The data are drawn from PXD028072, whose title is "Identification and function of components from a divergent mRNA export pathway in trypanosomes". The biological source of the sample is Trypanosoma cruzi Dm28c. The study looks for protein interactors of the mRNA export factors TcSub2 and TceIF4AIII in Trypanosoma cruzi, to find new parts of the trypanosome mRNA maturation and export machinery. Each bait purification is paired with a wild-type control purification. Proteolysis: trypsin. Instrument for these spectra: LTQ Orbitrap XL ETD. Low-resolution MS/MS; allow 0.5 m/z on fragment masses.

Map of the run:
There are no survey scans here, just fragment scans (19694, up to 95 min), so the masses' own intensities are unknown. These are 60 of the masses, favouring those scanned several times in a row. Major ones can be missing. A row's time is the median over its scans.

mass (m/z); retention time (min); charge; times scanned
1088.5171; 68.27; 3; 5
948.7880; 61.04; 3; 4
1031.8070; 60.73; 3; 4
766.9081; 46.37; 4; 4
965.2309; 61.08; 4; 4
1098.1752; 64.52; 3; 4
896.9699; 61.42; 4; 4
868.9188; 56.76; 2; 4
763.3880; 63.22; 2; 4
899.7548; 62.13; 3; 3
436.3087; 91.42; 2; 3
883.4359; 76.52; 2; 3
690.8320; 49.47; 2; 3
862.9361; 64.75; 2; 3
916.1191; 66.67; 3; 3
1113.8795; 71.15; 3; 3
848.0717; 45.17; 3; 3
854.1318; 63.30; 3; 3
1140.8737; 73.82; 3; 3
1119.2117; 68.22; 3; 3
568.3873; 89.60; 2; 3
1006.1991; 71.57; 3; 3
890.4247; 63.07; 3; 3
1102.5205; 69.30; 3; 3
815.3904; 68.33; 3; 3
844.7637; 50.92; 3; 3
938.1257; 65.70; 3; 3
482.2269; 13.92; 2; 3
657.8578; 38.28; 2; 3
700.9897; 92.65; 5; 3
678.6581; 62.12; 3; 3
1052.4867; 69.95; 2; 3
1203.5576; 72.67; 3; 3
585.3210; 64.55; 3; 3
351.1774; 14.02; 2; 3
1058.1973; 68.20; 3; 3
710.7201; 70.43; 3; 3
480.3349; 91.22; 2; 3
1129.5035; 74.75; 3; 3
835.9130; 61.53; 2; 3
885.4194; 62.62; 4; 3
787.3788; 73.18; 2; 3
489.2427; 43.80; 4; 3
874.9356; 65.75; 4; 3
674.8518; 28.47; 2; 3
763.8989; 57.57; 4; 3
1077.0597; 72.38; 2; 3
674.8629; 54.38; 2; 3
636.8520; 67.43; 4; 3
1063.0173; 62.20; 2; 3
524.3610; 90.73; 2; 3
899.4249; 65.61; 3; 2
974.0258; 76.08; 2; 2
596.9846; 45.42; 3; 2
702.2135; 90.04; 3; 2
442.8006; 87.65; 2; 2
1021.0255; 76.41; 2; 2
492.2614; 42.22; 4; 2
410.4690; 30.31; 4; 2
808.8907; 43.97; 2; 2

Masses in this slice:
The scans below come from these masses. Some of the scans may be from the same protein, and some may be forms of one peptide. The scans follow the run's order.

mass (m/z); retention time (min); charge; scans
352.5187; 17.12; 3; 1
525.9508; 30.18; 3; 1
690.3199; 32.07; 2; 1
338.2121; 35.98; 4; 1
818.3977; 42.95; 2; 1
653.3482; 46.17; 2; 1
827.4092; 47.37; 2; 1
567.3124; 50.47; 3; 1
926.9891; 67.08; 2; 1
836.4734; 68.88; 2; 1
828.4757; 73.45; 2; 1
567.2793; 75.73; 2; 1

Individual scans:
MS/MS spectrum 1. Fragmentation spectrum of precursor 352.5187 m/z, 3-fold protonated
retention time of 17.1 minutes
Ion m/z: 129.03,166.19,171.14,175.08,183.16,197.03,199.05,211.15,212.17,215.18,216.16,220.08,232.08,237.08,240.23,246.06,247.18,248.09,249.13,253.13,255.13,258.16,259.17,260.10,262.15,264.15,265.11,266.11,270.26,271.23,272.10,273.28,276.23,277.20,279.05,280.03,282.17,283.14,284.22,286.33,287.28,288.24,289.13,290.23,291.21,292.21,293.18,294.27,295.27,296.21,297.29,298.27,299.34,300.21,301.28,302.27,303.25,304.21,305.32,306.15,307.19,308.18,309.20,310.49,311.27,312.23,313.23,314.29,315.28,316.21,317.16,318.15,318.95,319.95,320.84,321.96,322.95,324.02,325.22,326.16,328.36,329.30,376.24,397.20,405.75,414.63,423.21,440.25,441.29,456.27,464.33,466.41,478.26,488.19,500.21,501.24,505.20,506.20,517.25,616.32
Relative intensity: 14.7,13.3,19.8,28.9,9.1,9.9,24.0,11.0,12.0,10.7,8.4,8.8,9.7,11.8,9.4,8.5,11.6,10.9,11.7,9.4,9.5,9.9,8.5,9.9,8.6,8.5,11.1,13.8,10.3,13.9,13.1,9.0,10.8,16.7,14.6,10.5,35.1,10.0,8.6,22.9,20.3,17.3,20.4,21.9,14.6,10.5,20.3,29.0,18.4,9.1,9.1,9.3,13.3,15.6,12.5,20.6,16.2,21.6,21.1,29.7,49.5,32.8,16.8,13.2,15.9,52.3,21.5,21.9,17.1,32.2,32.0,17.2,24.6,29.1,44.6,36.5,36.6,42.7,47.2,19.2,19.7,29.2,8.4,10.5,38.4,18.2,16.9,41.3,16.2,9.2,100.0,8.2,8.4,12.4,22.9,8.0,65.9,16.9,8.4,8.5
Potential peptides:
* KVEC(cam)VQHR 99%
Protein: Uncharacterized protein (ECC02_007361, A0A7J6XYN5)
What each peak is: 175.08 y1, 312.23 y2, 440.25 y3, 464.33 y7 2+, 517.25 b4, 616.32 b5

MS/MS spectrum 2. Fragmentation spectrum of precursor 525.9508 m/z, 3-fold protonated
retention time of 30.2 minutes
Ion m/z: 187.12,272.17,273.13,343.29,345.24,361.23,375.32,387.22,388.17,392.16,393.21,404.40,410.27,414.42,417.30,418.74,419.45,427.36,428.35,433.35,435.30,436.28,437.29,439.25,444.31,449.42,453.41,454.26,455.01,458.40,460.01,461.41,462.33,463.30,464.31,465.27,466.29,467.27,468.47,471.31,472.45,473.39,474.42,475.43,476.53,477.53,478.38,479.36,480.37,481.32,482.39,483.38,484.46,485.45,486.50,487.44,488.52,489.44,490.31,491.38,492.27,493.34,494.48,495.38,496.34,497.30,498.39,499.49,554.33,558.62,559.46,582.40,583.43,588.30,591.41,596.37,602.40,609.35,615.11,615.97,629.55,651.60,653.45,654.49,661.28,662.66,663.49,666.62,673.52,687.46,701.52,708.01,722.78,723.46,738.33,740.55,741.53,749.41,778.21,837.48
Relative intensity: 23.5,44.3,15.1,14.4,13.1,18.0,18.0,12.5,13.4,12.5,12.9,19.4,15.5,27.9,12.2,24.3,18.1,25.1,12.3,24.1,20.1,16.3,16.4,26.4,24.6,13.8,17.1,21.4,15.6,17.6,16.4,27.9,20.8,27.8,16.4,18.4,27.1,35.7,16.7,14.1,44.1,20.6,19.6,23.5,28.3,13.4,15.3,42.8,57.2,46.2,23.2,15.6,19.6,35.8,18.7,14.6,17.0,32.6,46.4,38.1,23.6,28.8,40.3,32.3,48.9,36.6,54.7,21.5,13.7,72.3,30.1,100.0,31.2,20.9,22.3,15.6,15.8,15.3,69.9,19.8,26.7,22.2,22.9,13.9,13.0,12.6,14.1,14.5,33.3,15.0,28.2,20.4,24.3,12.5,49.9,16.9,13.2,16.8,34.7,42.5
Potential peptides:
* TEKGDAFSSAPPLKK 99%
Protein: Uncharacterized protein (ECC02_007361, A0A7J6XYN5)
What each peak is: 485.45 y4, 582.40 y5, 653.45 y6, 740.55 y7, 414.42 y8 2+, 609.35 y12 2+, 673.52 y13 2+, 738.33 y14 2+, 602.40 b6, 749.41 b7, 375.32 b7 2+, 418.74 b8 2+, 651.60 b13 2+, 467.27 y4-H2O, 583.43 y5 isotope

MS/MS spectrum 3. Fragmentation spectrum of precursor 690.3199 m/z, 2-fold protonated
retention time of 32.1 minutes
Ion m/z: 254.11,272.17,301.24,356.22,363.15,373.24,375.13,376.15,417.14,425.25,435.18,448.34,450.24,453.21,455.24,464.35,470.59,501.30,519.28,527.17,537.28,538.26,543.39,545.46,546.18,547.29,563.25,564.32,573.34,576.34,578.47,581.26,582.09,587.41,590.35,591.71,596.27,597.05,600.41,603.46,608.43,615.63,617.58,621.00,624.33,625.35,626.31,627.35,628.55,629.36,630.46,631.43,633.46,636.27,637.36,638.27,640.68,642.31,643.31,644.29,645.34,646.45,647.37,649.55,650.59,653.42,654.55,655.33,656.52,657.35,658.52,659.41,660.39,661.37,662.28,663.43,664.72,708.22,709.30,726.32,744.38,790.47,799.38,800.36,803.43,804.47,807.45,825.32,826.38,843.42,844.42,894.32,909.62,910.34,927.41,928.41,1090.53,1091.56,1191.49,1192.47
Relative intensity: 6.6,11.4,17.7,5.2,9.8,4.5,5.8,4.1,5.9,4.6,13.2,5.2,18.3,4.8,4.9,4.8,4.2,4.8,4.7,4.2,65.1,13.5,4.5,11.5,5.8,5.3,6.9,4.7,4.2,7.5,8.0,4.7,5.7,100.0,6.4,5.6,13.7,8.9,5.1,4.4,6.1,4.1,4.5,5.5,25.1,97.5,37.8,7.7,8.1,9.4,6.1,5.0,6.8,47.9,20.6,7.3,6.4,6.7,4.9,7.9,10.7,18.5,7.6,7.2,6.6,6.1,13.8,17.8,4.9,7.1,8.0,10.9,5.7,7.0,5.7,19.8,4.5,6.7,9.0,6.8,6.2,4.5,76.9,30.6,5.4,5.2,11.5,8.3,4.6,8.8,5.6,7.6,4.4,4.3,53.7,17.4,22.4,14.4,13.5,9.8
Potential peptides:
* STTYQYVSSSEK 99%
Protein: Uncharacterized protein (ECC02_007361, A0A7J6XYN5)
What each peak is: 363.15 y3, 450.24 y4, 537.28 y5, 636.27 y6, 799.38 y7, 927.41 y8, 1090.53 y9, 1191.49 y10, 596.27 y10 2+, 453.21 b4, 581.26 b5, 744.38 b6, 843.42 b7, 519.28 y5-H2O, 587.41 y10-H2O 2+, 272.17 b3-H2O, 435.18 b4-H2O, 563.25 b5-H2O, 726.32 b6-H2O, 825.32 b7-H2O, 425.25 a4, 538.26 y5 isotope, 637.36 y6 isotope, 800.36 y7 isotope, 844.42 b7 isotope, 928.41 y8 isotope, 1091.56 y9 isotope, 1192.47 y10 isotope

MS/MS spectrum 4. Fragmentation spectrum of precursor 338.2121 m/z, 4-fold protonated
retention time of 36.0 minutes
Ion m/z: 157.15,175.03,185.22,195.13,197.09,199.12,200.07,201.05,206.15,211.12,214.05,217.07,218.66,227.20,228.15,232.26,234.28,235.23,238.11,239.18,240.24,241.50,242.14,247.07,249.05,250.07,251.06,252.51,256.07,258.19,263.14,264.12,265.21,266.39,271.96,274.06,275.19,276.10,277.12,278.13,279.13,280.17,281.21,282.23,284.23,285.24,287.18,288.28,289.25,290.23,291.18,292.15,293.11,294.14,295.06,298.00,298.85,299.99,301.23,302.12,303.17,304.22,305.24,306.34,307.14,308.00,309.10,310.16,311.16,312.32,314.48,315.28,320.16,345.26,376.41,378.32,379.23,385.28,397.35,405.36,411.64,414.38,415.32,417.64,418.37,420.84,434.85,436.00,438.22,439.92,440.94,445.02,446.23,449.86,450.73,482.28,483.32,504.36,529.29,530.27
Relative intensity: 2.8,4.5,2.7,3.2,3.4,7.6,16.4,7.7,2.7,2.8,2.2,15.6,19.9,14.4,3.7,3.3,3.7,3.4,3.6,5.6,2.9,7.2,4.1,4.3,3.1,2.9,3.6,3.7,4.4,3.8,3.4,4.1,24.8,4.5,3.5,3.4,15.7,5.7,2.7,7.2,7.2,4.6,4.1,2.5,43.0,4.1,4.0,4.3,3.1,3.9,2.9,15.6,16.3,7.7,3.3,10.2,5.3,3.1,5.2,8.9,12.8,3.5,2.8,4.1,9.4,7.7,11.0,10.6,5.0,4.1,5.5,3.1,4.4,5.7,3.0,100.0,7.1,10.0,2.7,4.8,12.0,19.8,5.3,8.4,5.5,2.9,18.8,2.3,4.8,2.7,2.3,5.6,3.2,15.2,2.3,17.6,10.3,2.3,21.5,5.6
Potential peptides:
* VREPLLLPEKR 99%
Protein: Uncharacterized protein (ECC02_007361, A0A7J6XYN5)
What each peak is: 303.17 y2, 529.29 y4, 265.21 y4 2+, 378.32 y6 2+, 434.85 y7 2+, 385.28 b3, 482.28 b4, 530.27 y4 isotope

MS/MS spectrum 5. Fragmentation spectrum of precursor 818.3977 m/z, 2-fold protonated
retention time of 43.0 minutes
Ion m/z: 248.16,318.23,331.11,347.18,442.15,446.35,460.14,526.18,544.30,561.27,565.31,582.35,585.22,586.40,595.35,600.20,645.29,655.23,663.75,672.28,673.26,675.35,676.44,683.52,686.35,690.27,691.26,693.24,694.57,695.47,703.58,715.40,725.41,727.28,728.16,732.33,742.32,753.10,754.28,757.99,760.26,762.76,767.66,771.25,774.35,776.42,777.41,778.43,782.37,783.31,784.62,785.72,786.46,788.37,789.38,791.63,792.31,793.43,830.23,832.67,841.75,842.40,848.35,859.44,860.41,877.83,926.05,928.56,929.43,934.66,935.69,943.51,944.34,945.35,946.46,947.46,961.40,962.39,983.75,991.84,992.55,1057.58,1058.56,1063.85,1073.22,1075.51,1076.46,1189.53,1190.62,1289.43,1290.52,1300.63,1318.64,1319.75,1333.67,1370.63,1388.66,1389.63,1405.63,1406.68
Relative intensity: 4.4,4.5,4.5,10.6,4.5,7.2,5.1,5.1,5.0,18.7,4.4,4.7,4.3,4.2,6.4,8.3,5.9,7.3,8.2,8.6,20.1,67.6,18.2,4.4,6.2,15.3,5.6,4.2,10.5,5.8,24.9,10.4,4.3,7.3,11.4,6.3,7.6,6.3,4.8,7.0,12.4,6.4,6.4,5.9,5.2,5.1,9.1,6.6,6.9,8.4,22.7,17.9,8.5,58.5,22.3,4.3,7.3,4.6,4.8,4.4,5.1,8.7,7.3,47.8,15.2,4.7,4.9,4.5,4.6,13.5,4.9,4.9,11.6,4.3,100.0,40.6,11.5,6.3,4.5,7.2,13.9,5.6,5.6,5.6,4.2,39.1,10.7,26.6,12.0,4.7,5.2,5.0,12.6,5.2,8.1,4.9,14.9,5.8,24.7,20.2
Potential peptides:
* MVSENESAINDVVTK 99%
Protein: Mucin-associated surface protein (MASP) (TCDM_01989, V5BN56)
What each peak is: 248.16 y2, 347.18 y3, 446.35 y4, 675.35 y6, 788.37 y7, 859.44 y8, 946.46 y9, 1075.51 y10, 1189.53 y11, 595.35 y11 2+, 1318.64 y12, 1405.63 y13, 703.58 y13 2+, 318.23 b3, 690.27 b6, 777.41 b7, 848.35 b8, 961.40 b9, 842.40 y8-NH3, 928.56 y9-H2O, 929.43 y9-NH3, 1300.63 y12-H2O, 672.28 b6-H2O, 673.26 b6-NH3, 760.26 b7-NH3, 830.23 b8-H2O, 944.34 b9-NH3, 1370.63 b13-H2O, 561.27 y5 or b5, 1388.66 b13 or y13-NH3, 676.44 y6 isotope, 691.26 b6 isotope, 789.38 y7 isotope, 860.41 y8 isotope, 945.35 b9-NH3 isotope, 947.46 y9 isotope, 962.39 b9 isotope, 1076.46 y10 isotope, 1190.62 y11 isotope, 1319.75 y12 isotope, 1406.68 y13 isotope

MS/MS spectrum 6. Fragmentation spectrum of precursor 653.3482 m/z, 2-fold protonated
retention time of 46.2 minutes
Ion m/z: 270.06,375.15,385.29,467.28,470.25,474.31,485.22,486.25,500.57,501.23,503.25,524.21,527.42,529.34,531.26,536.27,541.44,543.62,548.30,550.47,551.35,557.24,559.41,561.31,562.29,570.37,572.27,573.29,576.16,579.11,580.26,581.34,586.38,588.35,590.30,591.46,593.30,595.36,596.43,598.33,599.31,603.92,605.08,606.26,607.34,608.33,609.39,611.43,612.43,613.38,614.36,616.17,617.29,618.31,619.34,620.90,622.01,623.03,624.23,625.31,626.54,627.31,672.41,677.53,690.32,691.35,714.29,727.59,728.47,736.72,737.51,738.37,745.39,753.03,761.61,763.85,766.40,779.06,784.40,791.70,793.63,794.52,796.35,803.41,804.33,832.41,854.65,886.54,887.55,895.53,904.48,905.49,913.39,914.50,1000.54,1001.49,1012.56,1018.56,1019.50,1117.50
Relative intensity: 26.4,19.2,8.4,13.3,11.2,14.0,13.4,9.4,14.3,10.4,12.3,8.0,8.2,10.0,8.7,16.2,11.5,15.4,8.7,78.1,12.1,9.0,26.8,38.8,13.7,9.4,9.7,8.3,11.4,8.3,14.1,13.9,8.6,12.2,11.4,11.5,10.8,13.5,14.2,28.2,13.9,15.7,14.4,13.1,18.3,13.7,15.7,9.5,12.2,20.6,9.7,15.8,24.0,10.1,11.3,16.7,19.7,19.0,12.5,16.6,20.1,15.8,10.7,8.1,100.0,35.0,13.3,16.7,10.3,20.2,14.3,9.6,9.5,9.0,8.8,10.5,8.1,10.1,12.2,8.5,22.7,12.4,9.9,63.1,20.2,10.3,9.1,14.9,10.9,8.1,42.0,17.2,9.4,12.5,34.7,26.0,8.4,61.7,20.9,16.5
Potential peptides:
* STVNTIESVVEK 99%
Protein: Retrotransposon hot spot (RHS) protein (TCDM_01563, V5B8N1)
What each peak is: 375.15 y3, 474.31 y4, 561.31 y5, 690.32 y6, 803.41 y7, 904.48 y8, 1018.56 y9, 1117.50 y10, 503.25 b5, 745.39 b7, 832.41 b8, 550.47 y10-H2O 2+, 270.06 b3-H2O, 485.22 b5-H2O, 598.33 b6-H2O, 913.39 b9-H2O, 562.29 y5 isotope, 691.35 y6 isotope, 804.33 y7 isotope, 905.49 y8 isotope, 1019.50 y9 isotope

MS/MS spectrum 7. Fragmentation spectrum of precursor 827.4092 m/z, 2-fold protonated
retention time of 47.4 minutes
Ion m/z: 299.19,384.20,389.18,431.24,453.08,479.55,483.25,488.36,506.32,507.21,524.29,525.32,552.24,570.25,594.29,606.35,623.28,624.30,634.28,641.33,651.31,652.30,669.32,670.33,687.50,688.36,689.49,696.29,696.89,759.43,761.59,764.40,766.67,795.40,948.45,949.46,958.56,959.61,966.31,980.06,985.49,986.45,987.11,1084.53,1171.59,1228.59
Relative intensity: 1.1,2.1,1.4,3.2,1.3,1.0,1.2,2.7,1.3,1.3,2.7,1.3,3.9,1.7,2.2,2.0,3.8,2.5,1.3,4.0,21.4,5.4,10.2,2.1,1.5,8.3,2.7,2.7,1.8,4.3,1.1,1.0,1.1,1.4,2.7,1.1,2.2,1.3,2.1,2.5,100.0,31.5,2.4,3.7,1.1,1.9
Potential peptides:
* VYYGSVPEAPSELSR 99%
Protein: Uncharacterized protein (ECC02_007361, A0A7J6XYN5)
What each peak is: 688.36 y6, 759.43 y7, 985.49 y9, 1084.53 y10, 696.29 y13 2+, 669.32 b6, 966.31 b9, 552.24 b5-H2O, 651.31 b6-H2O, 948.45 b9-H2O, 641.33 a6, 689.49 y6 isotope, 949.46 b9-H2O isotope, 986.45 y9 isotope

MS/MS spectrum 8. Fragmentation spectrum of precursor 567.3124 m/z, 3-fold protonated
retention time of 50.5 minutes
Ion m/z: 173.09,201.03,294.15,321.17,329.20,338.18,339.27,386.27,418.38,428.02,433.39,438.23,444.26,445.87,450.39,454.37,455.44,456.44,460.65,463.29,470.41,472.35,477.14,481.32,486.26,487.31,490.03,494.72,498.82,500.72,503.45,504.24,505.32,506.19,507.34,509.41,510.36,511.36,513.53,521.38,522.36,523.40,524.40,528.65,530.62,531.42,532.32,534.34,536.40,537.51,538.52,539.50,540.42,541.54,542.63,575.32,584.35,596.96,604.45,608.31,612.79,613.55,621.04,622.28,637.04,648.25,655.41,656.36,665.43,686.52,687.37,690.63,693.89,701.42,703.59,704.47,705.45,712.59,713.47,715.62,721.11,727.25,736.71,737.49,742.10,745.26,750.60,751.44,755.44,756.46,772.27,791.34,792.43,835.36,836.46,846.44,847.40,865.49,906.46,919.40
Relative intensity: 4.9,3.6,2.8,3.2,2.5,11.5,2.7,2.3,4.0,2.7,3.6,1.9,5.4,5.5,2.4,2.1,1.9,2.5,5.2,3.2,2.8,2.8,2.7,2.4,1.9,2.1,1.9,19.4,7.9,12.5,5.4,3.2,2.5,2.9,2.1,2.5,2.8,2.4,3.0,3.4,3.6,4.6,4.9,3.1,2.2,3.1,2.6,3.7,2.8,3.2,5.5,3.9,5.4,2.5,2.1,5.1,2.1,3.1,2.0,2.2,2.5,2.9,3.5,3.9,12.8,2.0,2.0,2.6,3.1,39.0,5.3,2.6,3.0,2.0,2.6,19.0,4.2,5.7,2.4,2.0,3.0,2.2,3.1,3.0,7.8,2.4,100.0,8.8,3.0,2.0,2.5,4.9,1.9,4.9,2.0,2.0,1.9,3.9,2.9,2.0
Potential peptides:
* SLQVRPIAMEMPTVK 99%
Protein: Uncharacterized protein (ECC02_007361, A0A7J6XYN5)
What each peak is: 444.26 y4, 575.32 y5, 704.47 y6, 835.36 y7, 906.46 y8, 637.04 y11 2+, 686.52 y12 2+, 750.60 y13 2+, 500.72 y13 3+, 201.03 b2, 584.35 b5, 865.49 b8, 494.72 y13-H2O 3+, 705.45 y6 isotope, 836.46 y7 isotope

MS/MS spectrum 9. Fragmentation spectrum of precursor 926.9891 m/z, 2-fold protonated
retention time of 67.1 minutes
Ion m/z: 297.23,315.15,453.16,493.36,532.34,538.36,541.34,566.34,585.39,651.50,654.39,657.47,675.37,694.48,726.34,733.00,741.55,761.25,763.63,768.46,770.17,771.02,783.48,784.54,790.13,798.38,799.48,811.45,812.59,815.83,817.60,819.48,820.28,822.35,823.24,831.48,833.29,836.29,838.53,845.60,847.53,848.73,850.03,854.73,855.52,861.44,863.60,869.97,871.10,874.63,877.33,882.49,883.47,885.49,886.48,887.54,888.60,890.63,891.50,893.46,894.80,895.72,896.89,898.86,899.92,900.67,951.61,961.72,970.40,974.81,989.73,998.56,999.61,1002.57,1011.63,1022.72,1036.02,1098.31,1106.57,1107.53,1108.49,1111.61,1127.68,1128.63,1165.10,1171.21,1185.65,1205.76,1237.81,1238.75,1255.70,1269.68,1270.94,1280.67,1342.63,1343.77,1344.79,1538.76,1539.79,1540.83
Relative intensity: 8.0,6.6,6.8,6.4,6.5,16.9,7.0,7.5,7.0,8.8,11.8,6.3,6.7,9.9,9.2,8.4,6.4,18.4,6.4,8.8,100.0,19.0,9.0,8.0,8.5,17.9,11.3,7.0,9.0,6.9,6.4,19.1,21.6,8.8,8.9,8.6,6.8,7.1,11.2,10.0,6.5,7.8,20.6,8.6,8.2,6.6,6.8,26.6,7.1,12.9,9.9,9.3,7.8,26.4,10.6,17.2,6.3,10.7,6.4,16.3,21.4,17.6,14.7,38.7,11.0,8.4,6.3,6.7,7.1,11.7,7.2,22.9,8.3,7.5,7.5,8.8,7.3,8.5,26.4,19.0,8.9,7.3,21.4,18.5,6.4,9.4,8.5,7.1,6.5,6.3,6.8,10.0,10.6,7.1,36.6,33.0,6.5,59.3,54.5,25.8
Potential peptides:
* QSVPVSQELSFIYDLK 99%
Protein: Mucin-associated surface protein (MASP) (TCDM_01989, V5BN56)
What each peak is: 538.36 y4, 651.50 y5, 798.38 y6, 885.49 y7, 998.56 y8, 1127.68 y9, 1255.70 y10, 1342.63 y11, 1538.76 y13, 770.17 y13 2+, 819.48 y14 2+, 315.15 b3, 726.34 b7, 297.23 b3-H2O, 493.36 b5-H2O, 838.53 b8-NH3, 951.61 b9-NH3, 1185.65 b11-NH3, 799.48 y6 isotope, 886.48 y7 isotope, 999.61 y8 isotope, 1128.63 y9 isotope, 1343.77 y11 isotope, 1539.79 y13 isotope

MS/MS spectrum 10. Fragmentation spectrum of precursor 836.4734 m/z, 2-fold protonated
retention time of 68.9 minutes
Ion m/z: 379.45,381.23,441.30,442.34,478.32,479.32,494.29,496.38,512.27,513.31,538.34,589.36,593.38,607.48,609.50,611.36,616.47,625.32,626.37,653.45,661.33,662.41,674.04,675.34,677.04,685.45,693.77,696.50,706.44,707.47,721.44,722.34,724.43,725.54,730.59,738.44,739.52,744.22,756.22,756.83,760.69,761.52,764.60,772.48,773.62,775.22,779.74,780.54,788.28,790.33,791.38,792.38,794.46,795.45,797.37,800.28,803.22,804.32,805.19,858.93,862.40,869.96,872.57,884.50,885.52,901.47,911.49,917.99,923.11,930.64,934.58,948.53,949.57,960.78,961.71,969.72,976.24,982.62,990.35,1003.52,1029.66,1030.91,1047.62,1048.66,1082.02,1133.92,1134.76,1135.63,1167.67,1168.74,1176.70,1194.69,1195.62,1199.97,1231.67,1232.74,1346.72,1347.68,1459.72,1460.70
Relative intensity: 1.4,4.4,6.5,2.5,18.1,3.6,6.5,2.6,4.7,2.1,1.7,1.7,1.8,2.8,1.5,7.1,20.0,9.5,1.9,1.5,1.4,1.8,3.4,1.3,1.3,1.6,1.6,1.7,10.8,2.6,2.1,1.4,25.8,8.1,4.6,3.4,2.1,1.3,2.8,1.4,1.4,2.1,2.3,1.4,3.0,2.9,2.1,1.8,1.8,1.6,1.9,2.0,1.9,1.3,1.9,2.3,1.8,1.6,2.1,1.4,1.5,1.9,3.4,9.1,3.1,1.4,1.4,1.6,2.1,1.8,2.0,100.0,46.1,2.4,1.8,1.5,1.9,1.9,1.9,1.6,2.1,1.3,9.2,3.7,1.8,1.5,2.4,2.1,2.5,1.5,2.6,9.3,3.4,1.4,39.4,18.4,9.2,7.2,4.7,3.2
Potential peptides:
* IVIDPSVPLLM(ox)PFSK 99%
Protein: Mucin-associated surface protein (MASP) (TCDM_01989, V5BN56)
What each peak is: 381.23 y3, 478.32 y4, 738.44 y6, 948.53 y8, 1134.76 y10, 1231.67 y11, 616.47 y11 2+, 1346.72 y12, 674.04 y12 2+, 1459.72 y13, 730.59 y13 2+, 441.30 b4, 724.43 b7, 1194.69 b11, 706.44 b7-H2O, 1176.70 b11-H2O, 625.32 y5 or b6, 1047.62 y9 or b10, 442.34 b4 isotope, 479.32 y4 isotope, 707.47 b7-H2O isotope, 725.54 b7 isotope, 739.52 y6 isotope, 949.57 y8 isotope, 1135.63 y10 isotope, 1195.62 b11 isotope, 1232.74 y11 isotope, 1347.68 y12 isotope, 1460.70 y13 isotope

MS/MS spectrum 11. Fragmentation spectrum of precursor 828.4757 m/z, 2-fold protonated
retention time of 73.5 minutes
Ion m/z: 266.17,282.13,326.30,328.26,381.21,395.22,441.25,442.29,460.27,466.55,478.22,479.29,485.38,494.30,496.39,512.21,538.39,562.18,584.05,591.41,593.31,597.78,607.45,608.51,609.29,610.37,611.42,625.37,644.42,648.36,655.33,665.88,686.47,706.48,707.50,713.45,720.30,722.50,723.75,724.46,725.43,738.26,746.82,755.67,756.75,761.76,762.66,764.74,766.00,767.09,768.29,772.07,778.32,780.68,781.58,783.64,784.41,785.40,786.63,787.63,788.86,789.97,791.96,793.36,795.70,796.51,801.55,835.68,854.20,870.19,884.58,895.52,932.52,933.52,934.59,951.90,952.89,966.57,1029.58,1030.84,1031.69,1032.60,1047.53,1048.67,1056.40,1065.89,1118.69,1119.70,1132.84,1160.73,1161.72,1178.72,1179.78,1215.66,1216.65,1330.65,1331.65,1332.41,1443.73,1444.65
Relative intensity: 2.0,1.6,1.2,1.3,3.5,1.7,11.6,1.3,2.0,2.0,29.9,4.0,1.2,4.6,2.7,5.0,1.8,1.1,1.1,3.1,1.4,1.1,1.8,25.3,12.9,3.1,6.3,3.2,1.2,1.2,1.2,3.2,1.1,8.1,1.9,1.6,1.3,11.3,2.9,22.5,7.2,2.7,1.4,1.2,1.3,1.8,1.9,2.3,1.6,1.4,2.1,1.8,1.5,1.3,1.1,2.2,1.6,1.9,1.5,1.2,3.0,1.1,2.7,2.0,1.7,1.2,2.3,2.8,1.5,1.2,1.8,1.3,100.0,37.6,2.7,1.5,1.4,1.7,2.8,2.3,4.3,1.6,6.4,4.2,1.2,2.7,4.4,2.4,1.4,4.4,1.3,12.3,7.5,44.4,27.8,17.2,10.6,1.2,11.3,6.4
Against scan 10, this peptide measures about 16.00 Da lighter. The peaks in common include scan 10's b4, b7, y3 and y4. Moved by the same mass, divided by the ion's charge: that scan's b11 to 1178.72, y8 to 932.52, y10 to 1118.69, y11 to 1215.66, y11 2+ to 608.51.
Potential peptides:
* IVIDPSVPLLMPFSK 99%
Protein: Mucin-associated surface protein (MASP) (TCDM_01989, V5BN56)
What each peak is: 381.21 y3, 478.22 y4, 609.29 y5, 932.52 y8, 1031.69 y9, 1118.69 y10, 1215.66 y11, 608.51 y11 2+, 1330.65 y12, 665.88 y12 2+, 1443.73 y13, 441.25 b4, 625.37 b6, 724.46 b7, 934.59 b9, 1047.53 b10, 1178.72 b11, 460.27 y4-H2O, 591.41 y5-H2O, 706.48 b7-H2O, 1029.58 b10-H2O, 1160.73 b11-H2O, 722.50 y6 or y13 2+, 442.29 b4 isotope, 479.29 y4 isotope, 610.37 y5 isotope, 707.50 b7-H2O isotope, 725.43 b7 isotope, 933.52 y8 isotope, 1032.60 y9 isotope, 1048.67 b10 isotope, 1119.70 y10 isotope, 1161.72 b11-H2O isotope, 1179.78 b11 isotope, 1216.65 y11 isotope, 1331.65 y12 isotope, 1444.65 y13 isotope

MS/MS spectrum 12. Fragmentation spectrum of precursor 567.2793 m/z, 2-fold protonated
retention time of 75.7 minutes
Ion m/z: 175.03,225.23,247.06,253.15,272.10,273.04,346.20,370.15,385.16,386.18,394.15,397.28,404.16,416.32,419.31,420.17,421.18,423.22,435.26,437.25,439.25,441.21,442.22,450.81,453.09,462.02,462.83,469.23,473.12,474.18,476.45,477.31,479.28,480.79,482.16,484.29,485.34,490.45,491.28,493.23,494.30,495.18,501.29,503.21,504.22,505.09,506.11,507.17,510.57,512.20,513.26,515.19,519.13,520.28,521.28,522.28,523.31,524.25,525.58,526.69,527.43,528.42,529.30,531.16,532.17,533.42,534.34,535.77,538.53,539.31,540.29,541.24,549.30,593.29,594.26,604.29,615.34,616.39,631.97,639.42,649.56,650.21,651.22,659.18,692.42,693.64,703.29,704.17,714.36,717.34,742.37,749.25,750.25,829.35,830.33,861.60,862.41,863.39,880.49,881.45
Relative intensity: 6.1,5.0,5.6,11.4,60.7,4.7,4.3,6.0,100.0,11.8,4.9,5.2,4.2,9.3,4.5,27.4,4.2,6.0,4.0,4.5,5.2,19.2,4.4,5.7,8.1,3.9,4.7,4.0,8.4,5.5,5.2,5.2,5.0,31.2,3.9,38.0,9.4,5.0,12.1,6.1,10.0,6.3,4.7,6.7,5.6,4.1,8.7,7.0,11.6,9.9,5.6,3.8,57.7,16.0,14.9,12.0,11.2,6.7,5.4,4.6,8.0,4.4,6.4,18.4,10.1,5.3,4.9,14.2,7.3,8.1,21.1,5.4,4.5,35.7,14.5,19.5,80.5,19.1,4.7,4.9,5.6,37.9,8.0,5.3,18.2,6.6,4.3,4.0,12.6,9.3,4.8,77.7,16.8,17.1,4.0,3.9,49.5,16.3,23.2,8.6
Potential peptides:
* (ac)-MMDVMVLPR 99%
Protein: Uncharacterized protein (ECC02_007361, A0A7J6XYN5)
What each peak is: 175.03 y1, 272.10 y2, 385.16 y3, 484.29 y4, 615.34 y5, 714.36 y6, 829.35 y7, 480.79 y8 2+, 420.17 b3, 519.13 b4, 650.21 b5, 749.25 b6, 862.41 b7, 386.18 y3 isotope, 421.18 b3 isotope, 485.34 y4 isotope, 520.28 b4 isotope, 616.39 y5 isotope, 651.22 b5 isotope, 750.25 b6 isotope, 830.33 y7 isotope, 863.39 b7 isotope

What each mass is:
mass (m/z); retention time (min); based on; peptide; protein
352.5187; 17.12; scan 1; KVEC(cam)VQHR; Uncharacterized protein (A0A7J6XYN5)
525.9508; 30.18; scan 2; TEKGDAFSSAPPLKK; Uncharacterized protein (A0A7J6XYN5)
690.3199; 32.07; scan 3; STTYQYVSSSEK; Uncharacterized protein (A0A7J6XYN5)
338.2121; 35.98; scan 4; VREPLLLPEKR; Uncharacterized protein (A0A7J6XYN5)
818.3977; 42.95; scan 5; MVSENESAINDVVTK; Mucin-associated surface protein (MASP) (V5BN56)
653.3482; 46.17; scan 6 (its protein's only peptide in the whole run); STVNTIESVVEK; Retrotransposon hot spot (RHS) protein (V5B8N1) (rests on one peptide)
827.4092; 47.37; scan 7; VYYGSVPEAPSELSR; Uncharacterized protein (A0A7J6XYN5)
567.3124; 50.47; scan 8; SLQVRPIAMEMPTVK; Uncharacterized protein (A0A7J6XYN5)
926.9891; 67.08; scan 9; QSVPVSQELSFIYDLK; Mucin-associated surface protein (MASP) (V5BN56)
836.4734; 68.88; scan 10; IVIDPSVPLLM(ox)PFSK; Mucin-associated surface protein (MASP) (V5BN56)
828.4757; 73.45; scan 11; IVIDPSVPLLMPFSK; Mucin-associated surface protein (MASP) (V5BN56)
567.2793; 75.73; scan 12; (ac)-MMDVMVLPR; Uncharacterized protein (A0A7J6XYN5)

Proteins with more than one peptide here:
- Scans 1, 2, 3, 4, 7, 8 and 12: 7 peptides of Uncharacterized protein (ECC02_007361, A0A7J6XYN5). These scans cover residues 1-9, 153-178, 197-219, 324-335 and 496-510 of its 579 residues.
- Scans 5, 9, 10 and 11: 3 peptides of Mucin-associated surface protein (MASP) (TCDM_01989, V5BN56). These scans cover residues 30-45, 106-120 and 143-157 of its 274 residues.